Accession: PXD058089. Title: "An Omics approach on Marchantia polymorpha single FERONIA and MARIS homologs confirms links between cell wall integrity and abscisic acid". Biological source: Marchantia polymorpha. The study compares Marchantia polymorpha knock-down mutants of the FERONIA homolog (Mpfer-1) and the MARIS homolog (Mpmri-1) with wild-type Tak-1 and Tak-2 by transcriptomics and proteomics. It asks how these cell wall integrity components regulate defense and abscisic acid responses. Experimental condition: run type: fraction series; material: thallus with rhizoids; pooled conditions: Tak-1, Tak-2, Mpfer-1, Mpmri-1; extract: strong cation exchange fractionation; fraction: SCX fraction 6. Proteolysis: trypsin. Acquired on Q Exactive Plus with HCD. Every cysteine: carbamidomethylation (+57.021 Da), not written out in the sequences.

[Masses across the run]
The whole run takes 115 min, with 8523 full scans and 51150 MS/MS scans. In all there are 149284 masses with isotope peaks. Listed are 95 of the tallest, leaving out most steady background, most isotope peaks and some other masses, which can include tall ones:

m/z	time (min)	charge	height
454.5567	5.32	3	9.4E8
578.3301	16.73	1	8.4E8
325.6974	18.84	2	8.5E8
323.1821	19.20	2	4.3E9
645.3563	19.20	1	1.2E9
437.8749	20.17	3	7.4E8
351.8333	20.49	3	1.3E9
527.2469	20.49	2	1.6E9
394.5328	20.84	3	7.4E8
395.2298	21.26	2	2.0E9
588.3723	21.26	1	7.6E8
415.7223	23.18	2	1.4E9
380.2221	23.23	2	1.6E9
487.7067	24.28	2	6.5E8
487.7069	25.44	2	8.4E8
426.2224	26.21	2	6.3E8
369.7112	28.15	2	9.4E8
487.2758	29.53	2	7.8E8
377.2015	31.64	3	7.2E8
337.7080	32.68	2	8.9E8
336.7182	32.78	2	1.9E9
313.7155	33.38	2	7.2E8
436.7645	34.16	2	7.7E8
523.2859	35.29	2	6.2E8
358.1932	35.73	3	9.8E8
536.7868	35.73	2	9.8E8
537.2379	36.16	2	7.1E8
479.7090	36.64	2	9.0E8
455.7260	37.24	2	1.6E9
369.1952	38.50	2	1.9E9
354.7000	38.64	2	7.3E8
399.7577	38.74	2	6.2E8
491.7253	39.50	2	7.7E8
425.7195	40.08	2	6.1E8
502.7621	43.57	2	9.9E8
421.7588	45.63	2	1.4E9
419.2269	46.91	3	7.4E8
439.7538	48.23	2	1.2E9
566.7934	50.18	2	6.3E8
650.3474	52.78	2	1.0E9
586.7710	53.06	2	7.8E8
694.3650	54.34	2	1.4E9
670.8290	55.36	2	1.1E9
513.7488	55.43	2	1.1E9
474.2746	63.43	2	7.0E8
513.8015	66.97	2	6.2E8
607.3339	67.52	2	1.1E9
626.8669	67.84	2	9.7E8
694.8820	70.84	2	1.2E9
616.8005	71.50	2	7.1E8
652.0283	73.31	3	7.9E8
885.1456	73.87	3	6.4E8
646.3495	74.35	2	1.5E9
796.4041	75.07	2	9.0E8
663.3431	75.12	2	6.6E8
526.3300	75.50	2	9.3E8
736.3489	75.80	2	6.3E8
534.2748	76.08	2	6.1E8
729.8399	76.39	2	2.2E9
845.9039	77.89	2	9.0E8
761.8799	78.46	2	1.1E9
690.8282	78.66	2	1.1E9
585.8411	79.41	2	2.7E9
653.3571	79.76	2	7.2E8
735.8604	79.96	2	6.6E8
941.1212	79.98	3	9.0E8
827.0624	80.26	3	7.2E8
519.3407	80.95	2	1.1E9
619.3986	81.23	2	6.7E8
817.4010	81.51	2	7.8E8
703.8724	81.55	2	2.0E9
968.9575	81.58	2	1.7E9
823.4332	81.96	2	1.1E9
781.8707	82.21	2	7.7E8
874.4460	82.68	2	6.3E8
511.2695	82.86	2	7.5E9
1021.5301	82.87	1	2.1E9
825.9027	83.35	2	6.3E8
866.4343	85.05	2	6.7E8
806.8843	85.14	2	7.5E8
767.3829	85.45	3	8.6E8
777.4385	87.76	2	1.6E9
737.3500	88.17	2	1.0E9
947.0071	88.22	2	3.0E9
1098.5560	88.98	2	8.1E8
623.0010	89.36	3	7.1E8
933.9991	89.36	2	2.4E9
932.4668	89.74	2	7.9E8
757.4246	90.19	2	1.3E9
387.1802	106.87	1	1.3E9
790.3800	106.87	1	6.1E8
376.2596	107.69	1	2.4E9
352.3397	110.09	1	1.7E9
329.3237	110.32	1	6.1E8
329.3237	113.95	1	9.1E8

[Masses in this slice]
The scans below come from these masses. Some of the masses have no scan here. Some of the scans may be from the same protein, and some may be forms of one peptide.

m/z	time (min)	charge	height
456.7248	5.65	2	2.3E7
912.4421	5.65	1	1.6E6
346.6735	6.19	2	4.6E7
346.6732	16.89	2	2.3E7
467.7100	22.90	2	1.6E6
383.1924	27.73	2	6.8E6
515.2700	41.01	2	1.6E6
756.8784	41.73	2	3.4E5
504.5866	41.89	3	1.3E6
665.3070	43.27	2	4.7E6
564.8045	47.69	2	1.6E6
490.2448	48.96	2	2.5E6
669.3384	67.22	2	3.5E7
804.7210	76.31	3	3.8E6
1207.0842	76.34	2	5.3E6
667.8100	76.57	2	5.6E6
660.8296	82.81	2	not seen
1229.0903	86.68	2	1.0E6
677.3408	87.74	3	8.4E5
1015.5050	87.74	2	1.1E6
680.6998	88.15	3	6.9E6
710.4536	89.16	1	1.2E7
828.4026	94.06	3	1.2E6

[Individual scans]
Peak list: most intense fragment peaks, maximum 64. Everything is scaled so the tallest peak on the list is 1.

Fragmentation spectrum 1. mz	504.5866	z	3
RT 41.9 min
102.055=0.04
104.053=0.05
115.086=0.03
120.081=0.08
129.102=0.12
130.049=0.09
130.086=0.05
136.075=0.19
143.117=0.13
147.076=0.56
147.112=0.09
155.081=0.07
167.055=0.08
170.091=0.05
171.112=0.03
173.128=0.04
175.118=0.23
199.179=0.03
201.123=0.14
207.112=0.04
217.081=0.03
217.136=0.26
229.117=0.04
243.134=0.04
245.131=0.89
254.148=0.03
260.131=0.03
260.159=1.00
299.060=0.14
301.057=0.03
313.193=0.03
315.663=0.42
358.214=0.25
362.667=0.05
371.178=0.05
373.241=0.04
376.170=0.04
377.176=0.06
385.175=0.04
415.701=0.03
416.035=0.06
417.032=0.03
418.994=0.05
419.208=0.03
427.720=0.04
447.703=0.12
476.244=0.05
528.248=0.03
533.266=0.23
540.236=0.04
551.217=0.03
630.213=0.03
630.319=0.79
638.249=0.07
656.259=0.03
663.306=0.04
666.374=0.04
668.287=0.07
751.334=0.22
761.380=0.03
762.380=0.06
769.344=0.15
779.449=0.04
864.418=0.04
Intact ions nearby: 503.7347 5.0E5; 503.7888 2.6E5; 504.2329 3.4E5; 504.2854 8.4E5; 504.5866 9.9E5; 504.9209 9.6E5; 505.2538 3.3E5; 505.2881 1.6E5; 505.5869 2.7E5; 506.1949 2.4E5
Peptide: LSSHDQTIPGVSDR
Posterior probability: 99%
Interpreted peaks:
260.159  a3
630.319  y6
315.663  y6^2
175.118  y1
533.266  y5
751.334  b7-H2O
769.344  b7
201.123  b2
155.081  internal PG
377.176  y3
476.244  y4
376.170  b7-H2O^2
540.236  b5
385.175  b7^2
173.128  a2
864.418  b8-H2O
254.148  internal PGV

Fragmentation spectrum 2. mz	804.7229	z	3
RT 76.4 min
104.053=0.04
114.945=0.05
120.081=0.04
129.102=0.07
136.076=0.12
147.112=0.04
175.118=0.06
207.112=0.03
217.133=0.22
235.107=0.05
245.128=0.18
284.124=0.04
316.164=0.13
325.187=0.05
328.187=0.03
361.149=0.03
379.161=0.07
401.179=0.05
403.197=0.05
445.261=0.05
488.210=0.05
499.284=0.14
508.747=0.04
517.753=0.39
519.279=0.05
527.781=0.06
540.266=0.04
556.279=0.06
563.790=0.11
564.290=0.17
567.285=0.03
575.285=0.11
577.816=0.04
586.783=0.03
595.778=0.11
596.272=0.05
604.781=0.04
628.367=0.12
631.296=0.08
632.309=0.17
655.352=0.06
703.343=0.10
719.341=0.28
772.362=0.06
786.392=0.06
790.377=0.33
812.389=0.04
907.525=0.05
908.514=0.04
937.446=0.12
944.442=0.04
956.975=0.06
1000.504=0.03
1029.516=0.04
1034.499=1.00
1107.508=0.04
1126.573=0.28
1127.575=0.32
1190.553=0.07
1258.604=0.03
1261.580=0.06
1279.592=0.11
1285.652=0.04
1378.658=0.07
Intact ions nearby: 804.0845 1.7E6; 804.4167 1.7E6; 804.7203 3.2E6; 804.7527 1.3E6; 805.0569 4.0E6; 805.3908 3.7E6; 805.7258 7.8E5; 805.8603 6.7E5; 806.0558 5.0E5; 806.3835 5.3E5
Peptide: YAGSPVQSPGYTAVPFASGGSANAR
Posterior probability: 99%
Interpreted peaks:
1034.499  y11
517.753  y11^2
790.377  b8
719.341  y8
217.133  internal PF-CO
245.128  internal PF
632.309  y7
316.164  internal PFA
136.076  Y immonium
937.446  y10
1279.592  b13
575.285  b6
703.343  b7
1190.553  b12-H2O
379.161  b4
1378.658  b14
175.118  y1
1261.580  b13-H2O
772.362  b8-H2O
403.197  internal PFAS
235.107  b2
325.187  internal PVQ
1107.508  b11
120.081  F immonium
508.747  y11-H2O^2
944.442  b10
567.285  y12^2
207.112  a2
361.149  b4-H2O

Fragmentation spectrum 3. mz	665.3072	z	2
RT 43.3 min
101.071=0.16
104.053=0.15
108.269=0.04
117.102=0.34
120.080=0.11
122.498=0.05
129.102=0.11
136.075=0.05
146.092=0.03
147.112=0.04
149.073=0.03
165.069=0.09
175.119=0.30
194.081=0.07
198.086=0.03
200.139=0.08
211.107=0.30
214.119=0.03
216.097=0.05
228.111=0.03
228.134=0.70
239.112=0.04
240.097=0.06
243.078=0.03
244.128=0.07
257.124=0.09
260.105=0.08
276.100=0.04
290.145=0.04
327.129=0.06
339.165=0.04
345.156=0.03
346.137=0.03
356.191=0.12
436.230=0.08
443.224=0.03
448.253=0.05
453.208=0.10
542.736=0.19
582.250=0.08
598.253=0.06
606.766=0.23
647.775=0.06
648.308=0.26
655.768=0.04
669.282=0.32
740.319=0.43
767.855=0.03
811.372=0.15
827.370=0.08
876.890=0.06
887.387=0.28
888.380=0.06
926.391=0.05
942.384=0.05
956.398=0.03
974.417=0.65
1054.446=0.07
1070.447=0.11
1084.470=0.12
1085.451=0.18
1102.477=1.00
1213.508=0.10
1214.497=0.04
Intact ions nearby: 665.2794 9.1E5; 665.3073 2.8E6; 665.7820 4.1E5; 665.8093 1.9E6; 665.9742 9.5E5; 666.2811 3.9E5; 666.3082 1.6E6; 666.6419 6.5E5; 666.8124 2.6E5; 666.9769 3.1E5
Peptide: VQQSFASEYDR
Posterior probability: 99%
Interpreted peaks:
1102.477  y9
228.134  b2
974.417  y8
740.319  y6
669.282  y5
175.119  y1
211.107  b2-NH3
887.387  y7
606.766  y10-H2O^2
542.736  y9-H2O^2
1085.451  y9-NH3
101.071  Q immonium
1084.470  y9-H2O
356.191  b3
120.080  F immonium
453.208  y3
1213.508  y10-NH3
257.124  internal QQ
582.250  y4
200.139  a2
136.075  Y immonium
216.097  internal QS
290.145  y2
339.165  b3-NH3
198.086  internal QS-H2O
443.224  b4
Looks chimeric with: M[+15.9949]QQDYPDNFR, charge 2, m/z 665.28; its peaks: b2 276.100, y3 436.230, y5 648.308, y6 811.372, y7 926.391

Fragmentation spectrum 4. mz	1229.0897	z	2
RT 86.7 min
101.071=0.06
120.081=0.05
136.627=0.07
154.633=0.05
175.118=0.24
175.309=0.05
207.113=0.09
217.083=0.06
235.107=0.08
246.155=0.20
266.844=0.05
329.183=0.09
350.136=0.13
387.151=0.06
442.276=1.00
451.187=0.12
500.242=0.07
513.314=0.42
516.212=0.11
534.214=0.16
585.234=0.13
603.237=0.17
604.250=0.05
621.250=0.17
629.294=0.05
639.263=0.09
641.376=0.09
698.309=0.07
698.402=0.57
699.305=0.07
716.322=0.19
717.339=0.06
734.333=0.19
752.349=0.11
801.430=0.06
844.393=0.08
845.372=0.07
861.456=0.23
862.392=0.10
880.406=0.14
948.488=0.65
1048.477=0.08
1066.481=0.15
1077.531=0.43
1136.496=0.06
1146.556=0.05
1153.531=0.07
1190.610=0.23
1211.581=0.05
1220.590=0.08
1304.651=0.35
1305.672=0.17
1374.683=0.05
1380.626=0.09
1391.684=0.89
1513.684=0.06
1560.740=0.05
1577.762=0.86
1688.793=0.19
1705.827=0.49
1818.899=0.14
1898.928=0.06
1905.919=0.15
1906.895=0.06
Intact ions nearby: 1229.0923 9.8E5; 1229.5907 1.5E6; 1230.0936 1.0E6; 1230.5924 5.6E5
Peptide: SFDTTSLQWSNLESYGQAPVAR
Posterior probability: 99%
Interpreted peaks:
442.276  y4
1391.684  y13
1577.762  y14
948.488  y9
698.402  y7
1705.827  y15
1077.531  y10
513.314  y5
1304.651  y12
175.118  y1
1190.610  y11
861.456  y8
246.155  y2
734.333  b7-H2O
1688.793  y15-NH3
621.250  b6-H2O
534.214  b5-H2O
1066.481  b9
1905.919  y17
880.406  b8
1818.899  y16
350.136  b3
451.187  b4
752.349  b7
862.392  b8-H2O
1380.626  b12
329.183  internal SLQ
641.376  y6
207.113  a2
639.263  b6
1048.477  b9-H2O
235.107  b2
1220.590  parent-NH3^2
1153.531  b10
217.083  internal DT
1136.496  b10-NH3
101.071  Q immonium
120.081  F immonium
1374.683  y13-NH3
1560.740  y14-NH3

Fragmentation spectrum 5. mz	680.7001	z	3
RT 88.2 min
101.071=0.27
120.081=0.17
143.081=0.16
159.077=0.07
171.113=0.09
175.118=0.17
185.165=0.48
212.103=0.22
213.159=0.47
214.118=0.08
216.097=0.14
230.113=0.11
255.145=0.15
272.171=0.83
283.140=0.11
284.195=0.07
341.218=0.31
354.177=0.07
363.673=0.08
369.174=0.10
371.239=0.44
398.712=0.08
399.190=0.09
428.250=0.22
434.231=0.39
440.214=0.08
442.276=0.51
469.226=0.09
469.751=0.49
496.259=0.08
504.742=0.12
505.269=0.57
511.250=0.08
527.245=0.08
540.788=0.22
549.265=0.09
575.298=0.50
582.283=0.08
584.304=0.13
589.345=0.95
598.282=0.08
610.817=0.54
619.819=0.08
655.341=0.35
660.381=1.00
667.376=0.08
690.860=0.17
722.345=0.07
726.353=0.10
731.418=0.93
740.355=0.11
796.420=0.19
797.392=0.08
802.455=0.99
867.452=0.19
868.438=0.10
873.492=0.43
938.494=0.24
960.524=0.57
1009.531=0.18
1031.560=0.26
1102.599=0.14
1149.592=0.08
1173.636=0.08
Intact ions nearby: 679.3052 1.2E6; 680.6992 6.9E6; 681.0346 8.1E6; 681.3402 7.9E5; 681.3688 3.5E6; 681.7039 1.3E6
Peptide: VLQSPAAEAAAASAAAAFAVPR
Posterior probability: 99%
Interpreted peaks:
660.381  y6
802.455  y8
589.345  y5
731.418  y7
272.171  y2
960.524  y10
442.276  y4
185.165  a2
213.159  b2
371.239  y3
873.492  y9
341.218  b3
101.071  Q immonium
1031.560  y11
938.494  b10
212.103  internal AAS-H2O
428.250  b4
867.452  b9
796.420  b8
1009.531  b11
120.081  F immonium
175.118  y1
143.081  internal AA
255.145  y2-NH3
1102.599  y12
216.097  internal QS
230.113  internal AAS
369.174  internal PAAE
171.113  internal AV
1149.592  b13-H2O
511.250  internal PAAEAA
214.118  internal AAA
1173.636  y13
440.214  internal PAAEA
667.376  b7
159.077  internal AS

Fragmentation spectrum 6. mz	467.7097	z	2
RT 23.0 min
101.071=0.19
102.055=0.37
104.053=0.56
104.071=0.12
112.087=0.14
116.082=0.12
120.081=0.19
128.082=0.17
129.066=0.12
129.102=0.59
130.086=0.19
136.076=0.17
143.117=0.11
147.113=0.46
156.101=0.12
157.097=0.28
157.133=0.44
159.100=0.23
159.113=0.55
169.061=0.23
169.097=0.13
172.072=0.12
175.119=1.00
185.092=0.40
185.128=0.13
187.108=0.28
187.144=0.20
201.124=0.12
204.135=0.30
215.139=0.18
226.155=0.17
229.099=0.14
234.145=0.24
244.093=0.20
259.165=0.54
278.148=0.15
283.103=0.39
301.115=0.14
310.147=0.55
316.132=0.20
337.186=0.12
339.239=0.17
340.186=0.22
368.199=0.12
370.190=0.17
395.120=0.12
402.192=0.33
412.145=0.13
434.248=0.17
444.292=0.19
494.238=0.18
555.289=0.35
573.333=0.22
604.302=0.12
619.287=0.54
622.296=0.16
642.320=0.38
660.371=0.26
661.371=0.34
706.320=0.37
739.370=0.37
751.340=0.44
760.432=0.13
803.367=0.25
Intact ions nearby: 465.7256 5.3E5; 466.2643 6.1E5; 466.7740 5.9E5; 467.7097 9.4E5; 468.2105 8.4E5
Peptide: MPSPEAM[+15.9949]R
Posterior probability: 95%
Interpreted peaks:
175.119  y1
104.053  M immonium
310.147  y5^2
619.287  y5
642.320  y6-CH4SO
739.370  y7-CH4SO
706.320  y6
102.055  E immonium
555.289  y5-CH4SO
402.192  y7^2
803.367  y7
316.132  b3
370.190  y7-CH4SO^2
278.148  y5-CH4SO^2
229.099  b2
112.087  R-NH3 immonium

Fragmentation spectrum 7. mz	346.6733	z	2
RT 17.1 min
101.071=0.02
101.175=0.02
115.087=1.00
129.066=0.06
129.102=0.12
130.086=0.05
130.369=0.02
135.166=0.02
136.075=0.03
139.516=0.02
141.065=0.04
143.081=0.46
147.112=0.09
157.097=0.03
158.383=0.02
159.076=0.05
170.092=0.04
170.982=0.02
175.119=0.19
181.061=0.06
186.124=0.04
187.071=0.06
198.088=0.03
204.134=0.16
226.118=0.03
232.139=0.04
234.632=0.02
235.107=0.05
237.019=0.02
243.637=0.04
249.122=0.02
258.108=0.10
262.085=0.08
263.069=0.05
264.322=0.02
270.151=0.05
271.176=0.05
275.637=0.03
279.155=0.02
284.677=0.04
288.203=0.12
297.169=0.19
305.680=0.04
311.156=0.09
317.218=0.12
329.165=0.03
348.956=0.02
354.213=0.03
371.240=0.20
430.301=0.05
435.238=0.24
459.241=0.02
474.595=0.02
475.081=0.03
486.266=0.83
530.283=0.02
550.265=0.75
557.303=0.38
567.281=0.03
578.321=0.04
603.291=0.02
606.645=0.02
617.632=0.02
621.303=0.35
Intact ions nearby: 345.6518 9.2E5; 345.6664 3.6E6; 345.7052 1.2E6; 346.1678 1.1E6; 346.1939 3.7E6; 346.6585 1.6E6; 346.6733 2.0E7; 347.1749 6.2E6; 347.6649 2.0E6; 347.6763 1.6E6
Peptide: no peptide assigned

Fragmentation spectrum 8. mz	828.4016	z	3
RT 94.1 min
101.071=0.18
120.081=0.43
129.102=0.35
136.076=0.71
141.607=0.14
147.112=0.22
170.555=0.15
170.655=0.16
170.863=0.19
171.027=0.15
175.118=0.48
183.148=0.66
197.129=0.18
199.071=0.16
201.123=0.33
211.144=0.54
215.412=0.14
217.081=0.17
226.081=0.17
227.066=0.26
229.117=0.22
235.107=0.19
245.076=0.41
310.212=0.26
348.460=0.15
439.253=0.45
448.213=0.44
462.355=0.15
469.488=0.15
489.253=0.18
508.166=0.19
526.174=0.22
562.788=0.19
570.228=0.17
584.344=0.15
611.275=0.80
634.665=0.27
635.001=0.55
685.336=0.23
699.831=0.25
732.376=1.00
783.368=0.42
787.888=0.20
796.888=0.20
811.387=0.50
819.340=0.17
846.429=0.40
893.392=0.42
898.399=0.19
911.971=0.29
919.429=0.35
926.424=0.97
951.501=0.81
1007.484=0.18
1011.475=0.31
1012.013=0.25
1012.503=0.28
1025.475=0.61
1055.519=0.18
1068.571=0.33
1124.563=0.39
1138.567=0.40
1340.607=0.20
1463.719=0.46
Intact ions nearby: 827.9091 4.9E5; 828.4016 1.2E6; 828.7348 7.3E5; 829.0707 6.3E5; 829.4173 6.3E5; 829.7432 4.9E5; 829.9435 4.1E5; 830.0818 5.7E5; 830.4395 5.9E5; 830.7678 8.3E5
Peptide: EDESTVEDLKQALVDSLYGTDR
Posterior probability: 99%
Interpreted peaks:
926.424  y8
611.275  y5
136.076  Y immonium
1025.475  y9
811.387  y7
175.118  y1
448.213  y4
245.076  b2
1138.567  y10
911.971  y16^2
227.066  b2-H2O
1012.013  y18^2
101.071  Q immonium
1055.519  y19^2
1007.484  y9-H2O
217.081  a2

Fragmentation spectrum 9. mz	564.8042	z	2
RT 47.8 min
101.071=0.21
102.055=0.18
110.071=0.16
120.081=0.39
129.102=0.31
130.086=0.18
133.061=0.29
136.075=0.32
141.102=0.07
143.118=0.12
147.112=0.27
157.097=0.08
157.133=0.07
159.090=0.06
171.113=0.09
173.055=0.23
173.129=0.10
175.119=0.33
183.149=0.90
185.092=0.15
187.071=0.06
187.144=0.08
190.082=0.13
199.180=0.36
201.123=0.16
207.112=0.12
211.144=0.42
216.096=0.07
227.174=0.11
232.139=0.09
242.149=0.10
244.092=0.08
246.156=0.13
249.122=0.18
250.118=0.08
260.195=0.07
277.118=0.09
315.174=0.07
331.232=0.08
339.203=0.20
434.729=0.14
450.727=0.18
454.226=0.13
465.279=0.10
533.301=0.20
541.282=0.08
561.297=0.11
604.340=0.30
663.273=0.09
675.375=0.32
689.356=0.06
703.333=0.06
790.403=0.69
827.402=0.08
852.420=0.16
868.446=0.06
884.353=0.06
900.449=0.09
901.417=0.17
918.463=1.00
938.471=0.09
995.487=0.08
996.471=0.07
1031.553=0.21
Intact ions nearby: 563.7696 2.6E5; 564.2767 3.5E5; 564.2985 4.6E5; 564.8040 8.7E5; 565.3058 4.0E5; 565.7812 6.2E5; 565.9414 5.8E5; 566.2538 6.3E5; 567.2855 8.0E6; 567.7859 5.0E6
Peptide: PLQDAASSLAR
Posterior probability: 99%
Interpreted peaks:
918.463  y9
183.149  a2
790.403  y8
211.144  b2
175.119  y1
675.375  y7
604.340  y6
101.071  Q immonium
1031.553  y10
339.203  b3
533.301  y5
450.727  y9-H2O^2
201.123  internal SL
454.226  b4
246.156  y2
242.149  internal LQ
173.129  internal SL-CO
900.449  y9-H2O
244.092  internal QD
216.096  internal QD-CO
187.071  internal DA

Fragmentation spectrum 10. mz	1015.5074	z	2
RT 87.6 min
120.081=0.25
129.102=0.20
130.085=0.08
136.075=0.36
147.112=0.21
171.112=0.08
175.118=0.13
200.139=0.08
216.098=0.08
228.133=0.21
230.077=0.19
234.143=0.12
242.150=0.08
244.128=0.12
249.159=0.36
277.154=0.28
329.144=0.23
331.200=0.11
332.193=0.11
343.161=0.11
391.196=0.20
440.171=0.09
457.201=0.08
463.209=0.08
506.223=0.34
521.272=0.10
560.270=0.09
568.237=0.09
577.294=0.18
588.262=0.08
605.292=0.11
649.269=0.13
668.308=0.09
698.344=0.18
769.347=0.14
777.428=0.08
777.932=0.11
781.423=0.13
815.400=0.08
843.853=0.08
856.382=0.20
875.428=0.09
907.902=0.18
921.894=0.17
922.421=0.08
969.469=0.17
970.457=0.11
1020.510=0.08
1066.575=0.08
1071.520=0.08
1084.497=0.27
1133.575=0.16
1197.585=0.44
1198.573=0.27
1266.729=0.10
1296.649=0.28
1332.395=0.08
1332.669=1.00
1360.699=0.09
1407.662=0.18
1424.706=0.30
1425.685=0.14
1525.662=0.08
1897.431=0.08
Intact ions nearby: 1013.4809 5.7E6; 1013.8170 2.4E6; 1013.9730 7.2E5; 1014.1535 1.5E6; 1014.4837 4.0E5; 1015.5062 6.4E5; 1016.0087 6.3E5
Peptide: YLNDVQVLDLSTM[+15.9949]TWSK via the M+1 peak
Posterior probability: 98%
Interpreted peaks:
1197.585  y10
249.159  a2
136.075  Y immonium
506.223  b4
1424.706  y12
277.154  b2
1296.649  y11
1084.497  y9
329.144  internal NDV
228.133  internal LN
147.112  y1
391.196  b3
129.102  y1-H2O
856.382  y7
230.077  internal ND
1407.662  y12-NH3
577.294  a5
969.469  y8
1133.575  y10-CH4SO
769.347  y6
234.143  y2
605.292  b5
343.161  internal LND
521.272  y4
668.308  y5
1360.699  y12-CH4SO
130.085  y1-NH3
815.400  b7-NH3
457.201  internal NDVQ
588.262  b5-NH3
200.139  internal LN-CO

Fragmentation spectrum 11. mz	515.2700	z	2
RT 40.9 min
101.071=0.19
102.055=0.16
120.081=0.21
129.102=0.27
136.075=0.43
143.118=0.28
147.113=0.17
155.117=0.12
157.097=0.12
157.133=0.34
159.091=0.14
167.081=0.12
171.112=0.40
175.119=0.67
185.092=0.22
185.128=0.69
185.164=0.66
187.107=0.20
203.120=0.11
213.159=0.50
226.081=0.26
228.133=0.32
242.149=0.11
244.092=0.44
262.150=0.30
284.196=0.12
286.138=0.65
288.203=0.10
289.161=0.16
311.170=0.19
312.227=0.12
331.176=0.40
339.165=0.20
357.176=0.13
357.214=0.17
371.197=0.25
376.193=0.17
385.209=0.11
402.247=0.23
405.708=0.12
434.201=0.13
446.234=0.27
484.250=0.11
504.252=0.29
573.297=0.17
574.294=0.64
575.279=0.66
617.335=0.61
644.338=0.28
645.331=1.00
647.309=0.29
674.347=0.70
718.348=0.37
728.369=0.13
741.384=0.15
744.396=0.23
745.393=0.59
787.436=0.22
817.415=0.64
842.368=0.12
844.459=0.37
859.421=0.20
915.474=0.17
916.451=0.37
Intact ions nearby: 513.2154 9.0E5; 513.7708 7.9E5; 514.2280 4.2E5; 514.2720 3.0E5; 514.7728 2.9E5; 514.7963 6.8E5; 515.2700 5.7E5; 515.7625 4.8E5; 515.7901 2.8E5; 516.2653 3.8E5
Peptide: LGDVAGDINR
Posterior probability: 99%
Interpreted peaks:
645.331  y6
175.119  y1
286.138  b3
574.294  y5
244.092  internal AGD
171.112  b2
916.451  y9
228.133  internal VAG
143.118  a2
744.396  y7
402.247  y3
859.421  y8
357.214  a4
289.161  y2
741.384  b8
357.176  internal AGDI
385.209  b4

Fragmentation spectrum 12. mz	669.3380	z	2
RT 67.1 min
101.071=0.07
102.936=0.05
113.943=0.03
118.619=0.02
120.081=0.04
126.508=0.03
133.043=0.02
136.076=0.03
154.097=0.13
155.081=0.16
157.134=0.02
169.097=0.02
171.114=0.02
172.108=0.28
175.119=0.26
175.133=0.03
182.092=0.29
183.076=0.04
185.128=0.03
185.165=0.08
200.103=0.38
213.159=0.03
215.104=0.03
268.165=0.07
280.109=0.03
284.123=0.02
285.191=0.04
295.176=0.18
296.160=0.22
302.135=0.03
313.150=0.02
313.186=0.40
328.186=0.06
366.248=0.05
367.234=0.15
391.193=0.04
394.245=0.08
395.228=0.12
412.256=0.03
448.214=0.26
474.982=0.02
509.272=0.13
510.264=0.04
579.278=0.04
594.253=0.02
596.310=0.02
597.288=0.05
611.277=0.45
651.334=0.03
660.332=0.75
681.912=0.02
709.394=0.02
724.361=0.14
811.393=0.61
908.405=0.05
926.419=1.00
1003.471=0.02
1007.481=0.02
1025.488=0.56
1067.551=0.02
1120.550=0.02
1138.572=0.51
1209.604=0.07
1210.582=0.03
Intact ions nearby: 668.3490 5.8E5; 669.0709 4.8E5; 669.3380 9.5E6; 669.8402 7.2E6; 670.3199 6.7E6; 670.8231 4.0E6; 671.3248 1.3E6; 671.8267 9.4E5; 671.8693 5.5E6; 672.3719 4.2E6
Compared with scan 8, this peptide measures about 1145.52 Da lighter. Recurring here: that scan's y1, y4, y5, y7, y8, y9 and y10.
Peptide: QALVDSLYGTDR
Posterior probability: 99%
Interpreted peaks:
926.419  y8
660.332  parent-H2O^2
811.393  y7
1025.488  y9
1138.572  y10
611.277  y5
313.186  b3
200.103  b2
182.092  b2-H2O
172.108  a2
448.214  y4
175.119  y1
296.160  b3-NH3
295.176  b3-H2O
724.361  y6
509.272  b5-H2O
395.228  b4-NH3
185.165  internal LV-CO
394.245  b4-H2O
1209.604  y11
101.071  a1
328.186  internal LVD
908.405  y8-H2O
597.288  b6-NH3
285.191  a3
183.076  b2-NH3
391.193  y3
136.076  Y immonium
412.256  b4
185.128  internal AL
215.104  internal VD
213.159  internal LV
302.135  internal VDS
157.134  internal AL-CO
594.253  y5-NH3
284.123  internal VDS-H2O
1007.481  y9-H2O

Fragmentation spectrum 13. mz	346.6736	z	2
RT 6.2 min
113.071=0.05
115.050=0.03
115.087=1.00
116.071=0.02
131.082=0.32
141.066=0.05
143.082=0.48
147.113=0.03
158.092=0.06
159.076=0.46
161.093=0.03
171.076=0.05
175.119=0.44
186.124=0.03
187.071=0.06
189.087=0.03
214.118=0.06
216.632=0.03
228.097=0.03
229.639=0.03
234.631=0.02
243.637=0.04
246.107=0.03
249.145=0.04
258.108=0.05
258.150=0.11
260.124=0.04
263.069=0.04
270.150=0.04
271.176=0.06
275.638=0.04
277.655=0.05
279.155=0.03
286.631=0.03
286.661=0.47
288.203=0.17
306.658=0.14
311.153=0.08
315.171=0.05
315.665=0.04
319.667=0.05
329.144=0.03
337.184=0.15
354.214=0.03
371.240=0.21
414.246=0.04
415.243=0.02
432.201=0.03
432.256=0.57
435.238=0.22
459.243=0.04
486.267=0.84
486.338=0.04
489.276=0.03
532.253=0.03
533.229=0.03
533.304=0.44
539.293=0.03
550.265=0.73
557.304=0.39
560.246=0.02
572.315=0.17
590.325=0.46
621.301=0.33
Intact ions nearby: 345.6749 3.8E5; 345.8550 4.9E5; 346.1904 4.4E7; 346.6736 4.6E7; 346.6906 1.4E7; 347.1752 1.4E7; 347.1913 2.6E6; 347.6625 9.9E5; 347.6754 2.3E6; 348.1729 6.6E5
Peptide: not identified

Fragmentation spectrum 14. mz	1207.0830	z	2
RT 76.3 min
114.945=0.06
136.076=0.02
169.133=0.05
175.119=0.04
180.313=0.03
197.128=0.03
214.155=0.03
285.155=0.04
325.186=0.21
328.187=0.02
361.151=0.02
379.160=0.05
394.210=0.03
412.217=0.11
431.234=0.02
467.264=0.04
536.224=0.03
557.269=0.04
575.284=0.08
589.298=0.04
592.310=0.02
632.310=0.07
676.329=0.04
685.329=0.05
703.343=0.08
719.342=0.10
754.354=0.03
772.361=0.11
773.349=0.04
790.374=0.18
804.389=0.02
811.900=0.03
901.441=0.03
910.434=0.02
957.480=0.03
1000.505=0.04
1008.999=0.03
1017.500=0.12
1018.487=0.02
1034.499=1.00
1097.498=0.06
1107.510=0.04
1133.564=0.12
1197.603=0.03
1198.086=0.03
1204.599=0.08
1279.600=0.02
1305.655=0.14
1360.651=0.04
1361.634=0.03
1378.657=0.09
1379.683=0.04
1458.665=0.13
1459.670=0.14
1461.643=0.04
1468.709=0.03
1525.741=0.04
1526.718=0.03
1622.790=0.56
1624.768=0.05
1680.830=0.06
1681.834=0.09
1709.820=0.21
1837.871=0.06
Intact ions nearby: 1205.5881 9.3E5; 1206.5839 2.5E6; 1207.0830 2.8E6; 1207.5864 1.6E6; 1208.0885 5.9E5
Peptide: YAGSPVQSPGYTAVPFASGGSANAR via the M+1 peak
Posterior probability: 99%
Interpreted peaks:
1034.499  y11
1622.790  b16
325.186  internal PVQ
1709.820  y18
790.374  b8
1305.655  y14
1459.670  b15-NH3 M+1
1458.665  b15-NH3
1017.500  y21^2
1133.564  y12
772.361  b8-H2O
412.217  internal SPVQ
719.342  y8
1378.657  b14
1204.599  y13
575.284  b6
703.343  b7
632.310  y7
1837.871  b19
379.160  b4
685.329  b7-H2O
169.133  internal PV-CO
589.298  internal PGYTAV
1525.741  y16
175.119  y1
1360.651  b14-H2O
557.269  b6-H2O
773.349  b8-NH3
1107.510  b11
1198.086  parent-NH3^2
1468.709  y15
197.128  internal PV
811.900  y17^2
1361.634  b14-NH3
1008.999  y21-NH3^2
754.354  y16-H2O^2
136.076  Y immonium
361.151  b4-H2O
431.234  y4
1279.600  b13
910.434  y19-H2O^2

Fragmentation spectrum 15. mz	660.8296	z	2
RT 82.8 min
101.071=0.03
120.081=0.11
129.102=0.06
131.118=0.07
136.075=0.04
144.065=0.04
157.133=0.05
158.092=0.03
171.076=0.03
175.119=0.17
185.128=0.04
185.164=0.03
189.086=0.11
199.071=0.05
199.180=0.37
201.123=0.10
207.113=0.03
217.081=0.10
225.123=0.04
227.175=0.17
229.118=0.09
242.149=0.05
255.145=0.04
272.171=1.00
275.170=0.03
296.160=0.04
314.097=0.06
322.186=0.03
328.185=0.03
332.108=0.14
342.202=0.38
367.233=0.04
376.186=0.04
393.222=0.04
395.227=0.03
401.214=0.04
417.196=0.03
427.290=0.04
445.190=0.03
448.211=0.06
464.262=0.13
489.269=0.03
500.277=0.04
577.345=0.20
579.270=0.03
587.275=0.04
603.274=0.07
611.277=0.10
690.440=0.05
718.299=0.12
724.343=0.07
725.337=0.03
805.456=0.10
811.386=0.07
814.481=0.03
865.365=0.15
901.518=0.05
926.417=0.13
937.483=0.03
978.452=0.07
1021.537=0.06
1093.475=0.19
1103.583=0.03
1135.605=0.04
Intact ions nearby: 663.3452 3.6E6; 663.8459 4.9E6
Peptide: LLDLFDSEDPR via the M+1 peak
Posterior probability: 90%
Interpreted peaks:
272.171  y2
342.202  b3
199.180  a2
1093.475  y9
227.175  b2
175.119  y1
865.365  y7
332.108  internal DSE
718.299  y6
120.081  F immonium
189.086  internal SE-CO
201.123  internal LD-CO
217.081  internal SE
229.118  internal LD
978.452  y8
603.274  y5
314.097  internal DSE-H2O
199.071  internal SE-H2O
376.186  internal DLF
255.145  y2-NH3
489.269  internal LDLF
158.092  y1-NH3

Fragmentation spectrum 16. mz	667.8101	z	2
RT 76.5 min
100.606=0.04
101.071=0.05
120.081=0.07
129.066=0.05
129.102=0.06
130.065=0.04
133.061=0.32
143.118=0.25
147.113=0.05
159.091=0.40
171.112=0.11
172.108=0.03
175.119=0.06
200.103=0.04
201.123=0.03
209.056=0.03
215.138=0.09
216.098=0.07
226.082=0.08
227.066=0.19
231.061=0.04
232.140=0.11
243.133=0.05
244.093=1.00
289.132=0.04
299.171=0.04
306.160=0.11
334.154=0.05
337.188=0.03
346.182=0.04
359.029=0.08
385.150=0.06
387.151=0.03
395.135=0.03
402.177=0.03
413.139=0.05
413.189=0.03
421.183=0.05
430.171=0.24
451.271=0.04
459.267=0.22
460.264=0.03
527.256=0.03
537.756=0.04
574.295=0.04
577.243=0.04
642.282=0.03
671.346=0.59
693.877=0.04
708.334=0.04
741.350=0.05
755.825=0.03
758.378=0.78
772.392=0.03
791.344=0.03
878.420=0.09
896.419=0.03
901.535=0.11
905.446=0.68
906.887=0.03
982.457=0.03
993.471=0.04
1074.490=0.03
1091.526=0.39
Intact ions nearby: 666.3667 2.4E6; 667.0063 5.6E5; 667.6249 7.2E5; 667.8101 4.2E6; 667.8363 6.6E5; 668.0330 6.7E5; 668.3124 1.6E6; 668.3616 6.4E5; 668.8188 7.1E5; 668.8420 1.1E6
Peptide: DQWFSPDINGR
Posterior probability: 99%
Interpreted peaks:
244.093  b2
758.378  y7
905.446  y8
671.346  y6
159.091  W immonium
1091.526  y9
430.171  b3
459.267  y4
227.066  b2-NH3
232.140  y2
306.160  internal WF-CO
226.082  b2-H2O
120.081  F immonium
216.098  a2
175.119  y1
101.071  Q immonium
334.154  internal WF
741.350  y7-NH3
421.183  internal WFS
574.295  y5
537.756  y9-NH3^2
346.182  y3
577.243  b4
402.177  a3
1074.490  y9-NH3

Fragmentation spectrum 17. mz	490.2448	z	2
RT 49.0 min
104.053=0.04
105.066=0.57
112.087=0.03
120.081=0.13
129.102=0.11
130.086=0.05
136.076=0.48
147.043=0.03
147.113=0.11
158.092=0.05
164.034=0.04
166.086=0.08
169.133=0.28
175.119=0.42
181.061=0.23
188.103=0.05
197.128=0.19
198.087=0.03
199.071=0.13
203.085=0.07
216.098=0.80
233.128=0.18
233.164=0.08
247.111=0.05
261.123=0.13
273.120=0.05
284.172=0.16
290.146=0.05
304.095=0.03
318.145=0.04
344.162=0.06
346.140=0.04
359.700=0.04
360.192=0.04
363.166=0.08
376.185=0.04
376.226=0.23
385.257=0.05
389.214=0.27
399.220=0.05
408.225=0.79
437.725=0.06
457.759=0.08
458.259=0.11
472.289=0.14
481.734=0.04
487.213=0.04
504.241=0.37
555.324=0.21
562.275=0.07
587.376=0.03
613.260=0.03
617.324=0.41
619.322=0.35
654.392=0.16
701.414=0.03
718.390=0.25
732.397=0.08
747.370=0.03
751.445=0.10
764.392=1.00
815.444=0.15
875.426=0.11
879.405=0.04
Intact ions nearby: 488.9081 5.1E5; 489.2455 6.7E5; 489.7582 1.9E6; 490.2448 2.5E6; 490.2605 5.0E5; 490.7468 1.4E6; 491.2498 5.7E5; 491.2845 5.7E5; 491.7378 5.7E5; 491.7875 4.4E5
Peptide: SQFIDVDR
Posterior probability: 99%
Interpreted peaks:
764.392  y6
216.098  b2
175.119  y1
617.324  y5
504.241  y4
389.214  y3
199.071  b2-NH3
120.081  F immonium
875.426  y7-NH3
363.166  b3
437.725  y7-H2O^2
290.146  y2
273.120  y2-NH3
158.092  y1-NH3
188.103  a2
346.140  b3-NH3
376.185  internal FID
487.213  y4-NH3
481.734  parent-NH3^2
198.087  b2-H2O
112.087  R-NH3 immonium
747.370  y6-NH3

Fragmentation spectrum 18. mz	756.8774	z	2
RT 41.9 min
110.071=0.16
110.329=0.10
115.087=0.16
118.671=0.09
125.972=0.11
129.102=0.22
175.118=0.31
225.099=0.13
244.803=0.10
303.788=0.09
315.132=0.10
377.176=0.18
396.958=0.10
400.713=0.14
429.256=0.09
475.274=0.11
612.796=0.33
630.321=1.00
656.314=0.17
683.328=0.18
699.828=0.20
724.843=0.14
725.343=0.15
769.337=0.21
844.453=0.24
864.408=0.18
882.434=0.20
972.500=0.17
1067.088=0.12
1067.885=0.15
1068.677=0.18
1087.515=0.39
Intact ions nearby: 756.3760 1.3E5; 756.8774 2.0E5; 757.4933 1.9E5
Peptide: LSSHDQTIPGVSDR via the M+1 peak
Posterior probability: 99%
Interpreted peaks:
630.321  y6
1087.515  y10
612.796  y11^2
175.118  y1
844.453  y8
769.337  b7
882.434  b8
699.828  y13^2
377.176  y3
864.408  b8-H2O
972.500  y9
656.314  y12^2
110.071  H immonium
225.099  internal SH

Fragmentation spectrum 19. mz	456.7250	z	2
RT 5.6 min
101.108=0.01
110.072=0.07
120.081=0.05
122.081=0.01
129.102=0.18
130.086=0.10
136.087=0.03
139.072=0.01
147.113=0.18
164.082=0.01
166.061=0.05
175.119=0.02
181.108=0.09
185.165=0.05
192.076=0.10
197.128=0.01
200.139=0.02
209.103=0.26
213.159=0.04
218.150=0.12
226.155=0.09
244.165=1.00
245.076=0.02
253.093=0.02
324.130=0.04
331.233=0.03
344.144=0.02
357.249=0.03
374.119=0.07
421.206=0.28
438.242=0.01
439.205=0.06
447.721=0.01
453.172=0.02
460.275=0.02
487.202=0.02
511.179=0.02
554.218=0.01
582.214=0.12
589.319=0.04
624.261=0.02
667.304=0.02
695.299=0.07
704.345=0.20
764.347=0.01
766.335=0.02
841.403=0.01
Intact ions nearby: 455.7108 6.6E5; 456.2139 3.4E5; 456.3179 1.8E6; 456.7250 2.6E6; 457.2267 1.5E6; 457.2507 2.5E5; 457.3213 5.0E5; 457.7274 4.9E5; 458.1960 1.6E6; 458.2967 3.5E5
Peptide: AHDEEIAK
Posterior probability: 99%
Interpreted peaks:
421.206  y7^2
209.103  b2
704.345  y6
147.113  y1
129.102  y1-H2O
218.150  y2
582.214  b5
130.086  y1-NH3
181.108  a2
110.072  H immonium
695.299  b6
374.119  internal DEE
324.130  b3
589.319  y5
331.233  y3
200.139  y2-H2O
245.076  internal DE
766.335  b7
511.179  internal HDEE
453.172  b4
487.202  internal DEEI
253.093  internal HD
667.304  a6
460.275  y4
447.721  parent-H2O^2
554.218  a5
841.403  y7
101.108  K immonium

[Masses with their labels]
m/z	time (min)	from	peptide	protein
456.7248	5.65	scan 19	AHDEEIAK	ACB domain-containing protein (A0A176VB61)
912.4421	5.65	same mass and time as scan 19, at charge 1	AHDEEIAK	ACB domain-containing protein (A0A176VB61)
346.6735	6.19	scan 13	not assigned	-
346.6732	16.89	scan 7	not assigned	-
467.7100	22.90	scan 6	MPSPEAM[+15.9949]R	ACB domain-containing protein (A0A176VB61)
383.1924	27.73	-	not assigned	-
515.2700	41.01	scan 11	LGDVAGDINR	Uncharacterized protein (A0AAF6BUS3)
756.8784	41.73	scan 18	LSSHDQTIPGVSDR via the M+1 peak	K Homology domain-containing protein (A0AAF6BQ01)
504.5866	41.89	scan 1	LSSHDQTIPGVSDR	K Homology domain-containing protein (A0AAF6BQ01)
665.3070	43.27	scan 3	VQQSFASEYDR	K Homology domain-containing protein (A0AAF6BQ01)
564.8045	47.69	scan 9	PLQDAASSLAR	Plastid lipid-associated protein/fibrillin conserved domain-containing protein (A0A176WNQ1)
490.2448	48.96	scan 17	SQFIDVDR	Uncharacterized protein (A0AAF6BUS3)
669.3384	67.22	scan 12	QALVDSLYGTDR	Plastid lipid-associated protein/fibrillin conserved domain-containing protein (A0A176WNQ1)
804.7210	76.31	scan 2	YAGSPVQSPGYTAVPFASGGSANAR	K Homology domain-containing protein (A0AAF6BQ01)
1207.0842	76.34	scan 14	YAGSPVQSPGYTAVPFASGGSANAR via the M+1 peak	K Homology domain-containing protein (A0AAF6BQ01)
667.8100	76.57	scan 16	DQWFSPDINGR	ACB domain-containing protein (A0A176VB61)
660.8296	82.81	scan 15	LLDLFDSEDPR via the M+1 peak	-
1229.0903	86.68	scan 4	SFDTTSLQWSNLESYGQAPVAR	ACB domain-containing protein (A0A176VB61)
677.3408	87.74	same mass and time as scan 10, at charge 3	YLNDVQVLDLSTM[+15.9949]TWSK via the M+1 peak	ACB domain-containing protein (A0A176VB61)
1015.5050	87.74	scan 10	YLNDVQVLDLSTM[+15.9949]TWSK via the M+1 peak	ACB domain-containing protein (A0A176VB61)
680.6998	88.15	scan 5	VLQSPAAEAAAASAAAAFAVPR	ACB domain-containing protein (A0A176VB61)
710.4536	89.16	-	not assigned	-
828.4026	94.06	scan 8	EDESTVEDLKQALVDSLYGTDR	Plastid lipid-associated protein/fibrillin conserved domain-containing protein (A0A176WNQ1)

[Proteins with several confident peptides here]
- Scans 1, 2, 3, 14 and 18: 3 peptides of K Homology domain-containing protein (Mp_6g08740, A0AAF6BQ01). These scans cover residues 171-184, 237-261 and 360-370 of its 370 residues.
- Scans 4, 5, 6, 10, 16 and 19: 6 peptides of ACB domain-containing protein (AXG93_4101s1150, A0A176VB61). These scans cover residues 138-145, 180-187, 262-272, 300-316, 366-387 and 585-606 of its 770 residues.
- Scans 8, 9 and 12: 3 peptides of Plastid lipid-associated protein/fibrillin conserved domain-containing protein (AXG93_4605s1020, A0A176WNQ1). These scans cover residues 89-110 and 258-268 of its 320 residues.
- Scans 11 and 17: 2 peptides of Uncharacterized protein (Mp_7g00530, A0AAF6BUS3). These scans cover residues 391-398 and 442-451 of its 462 residues.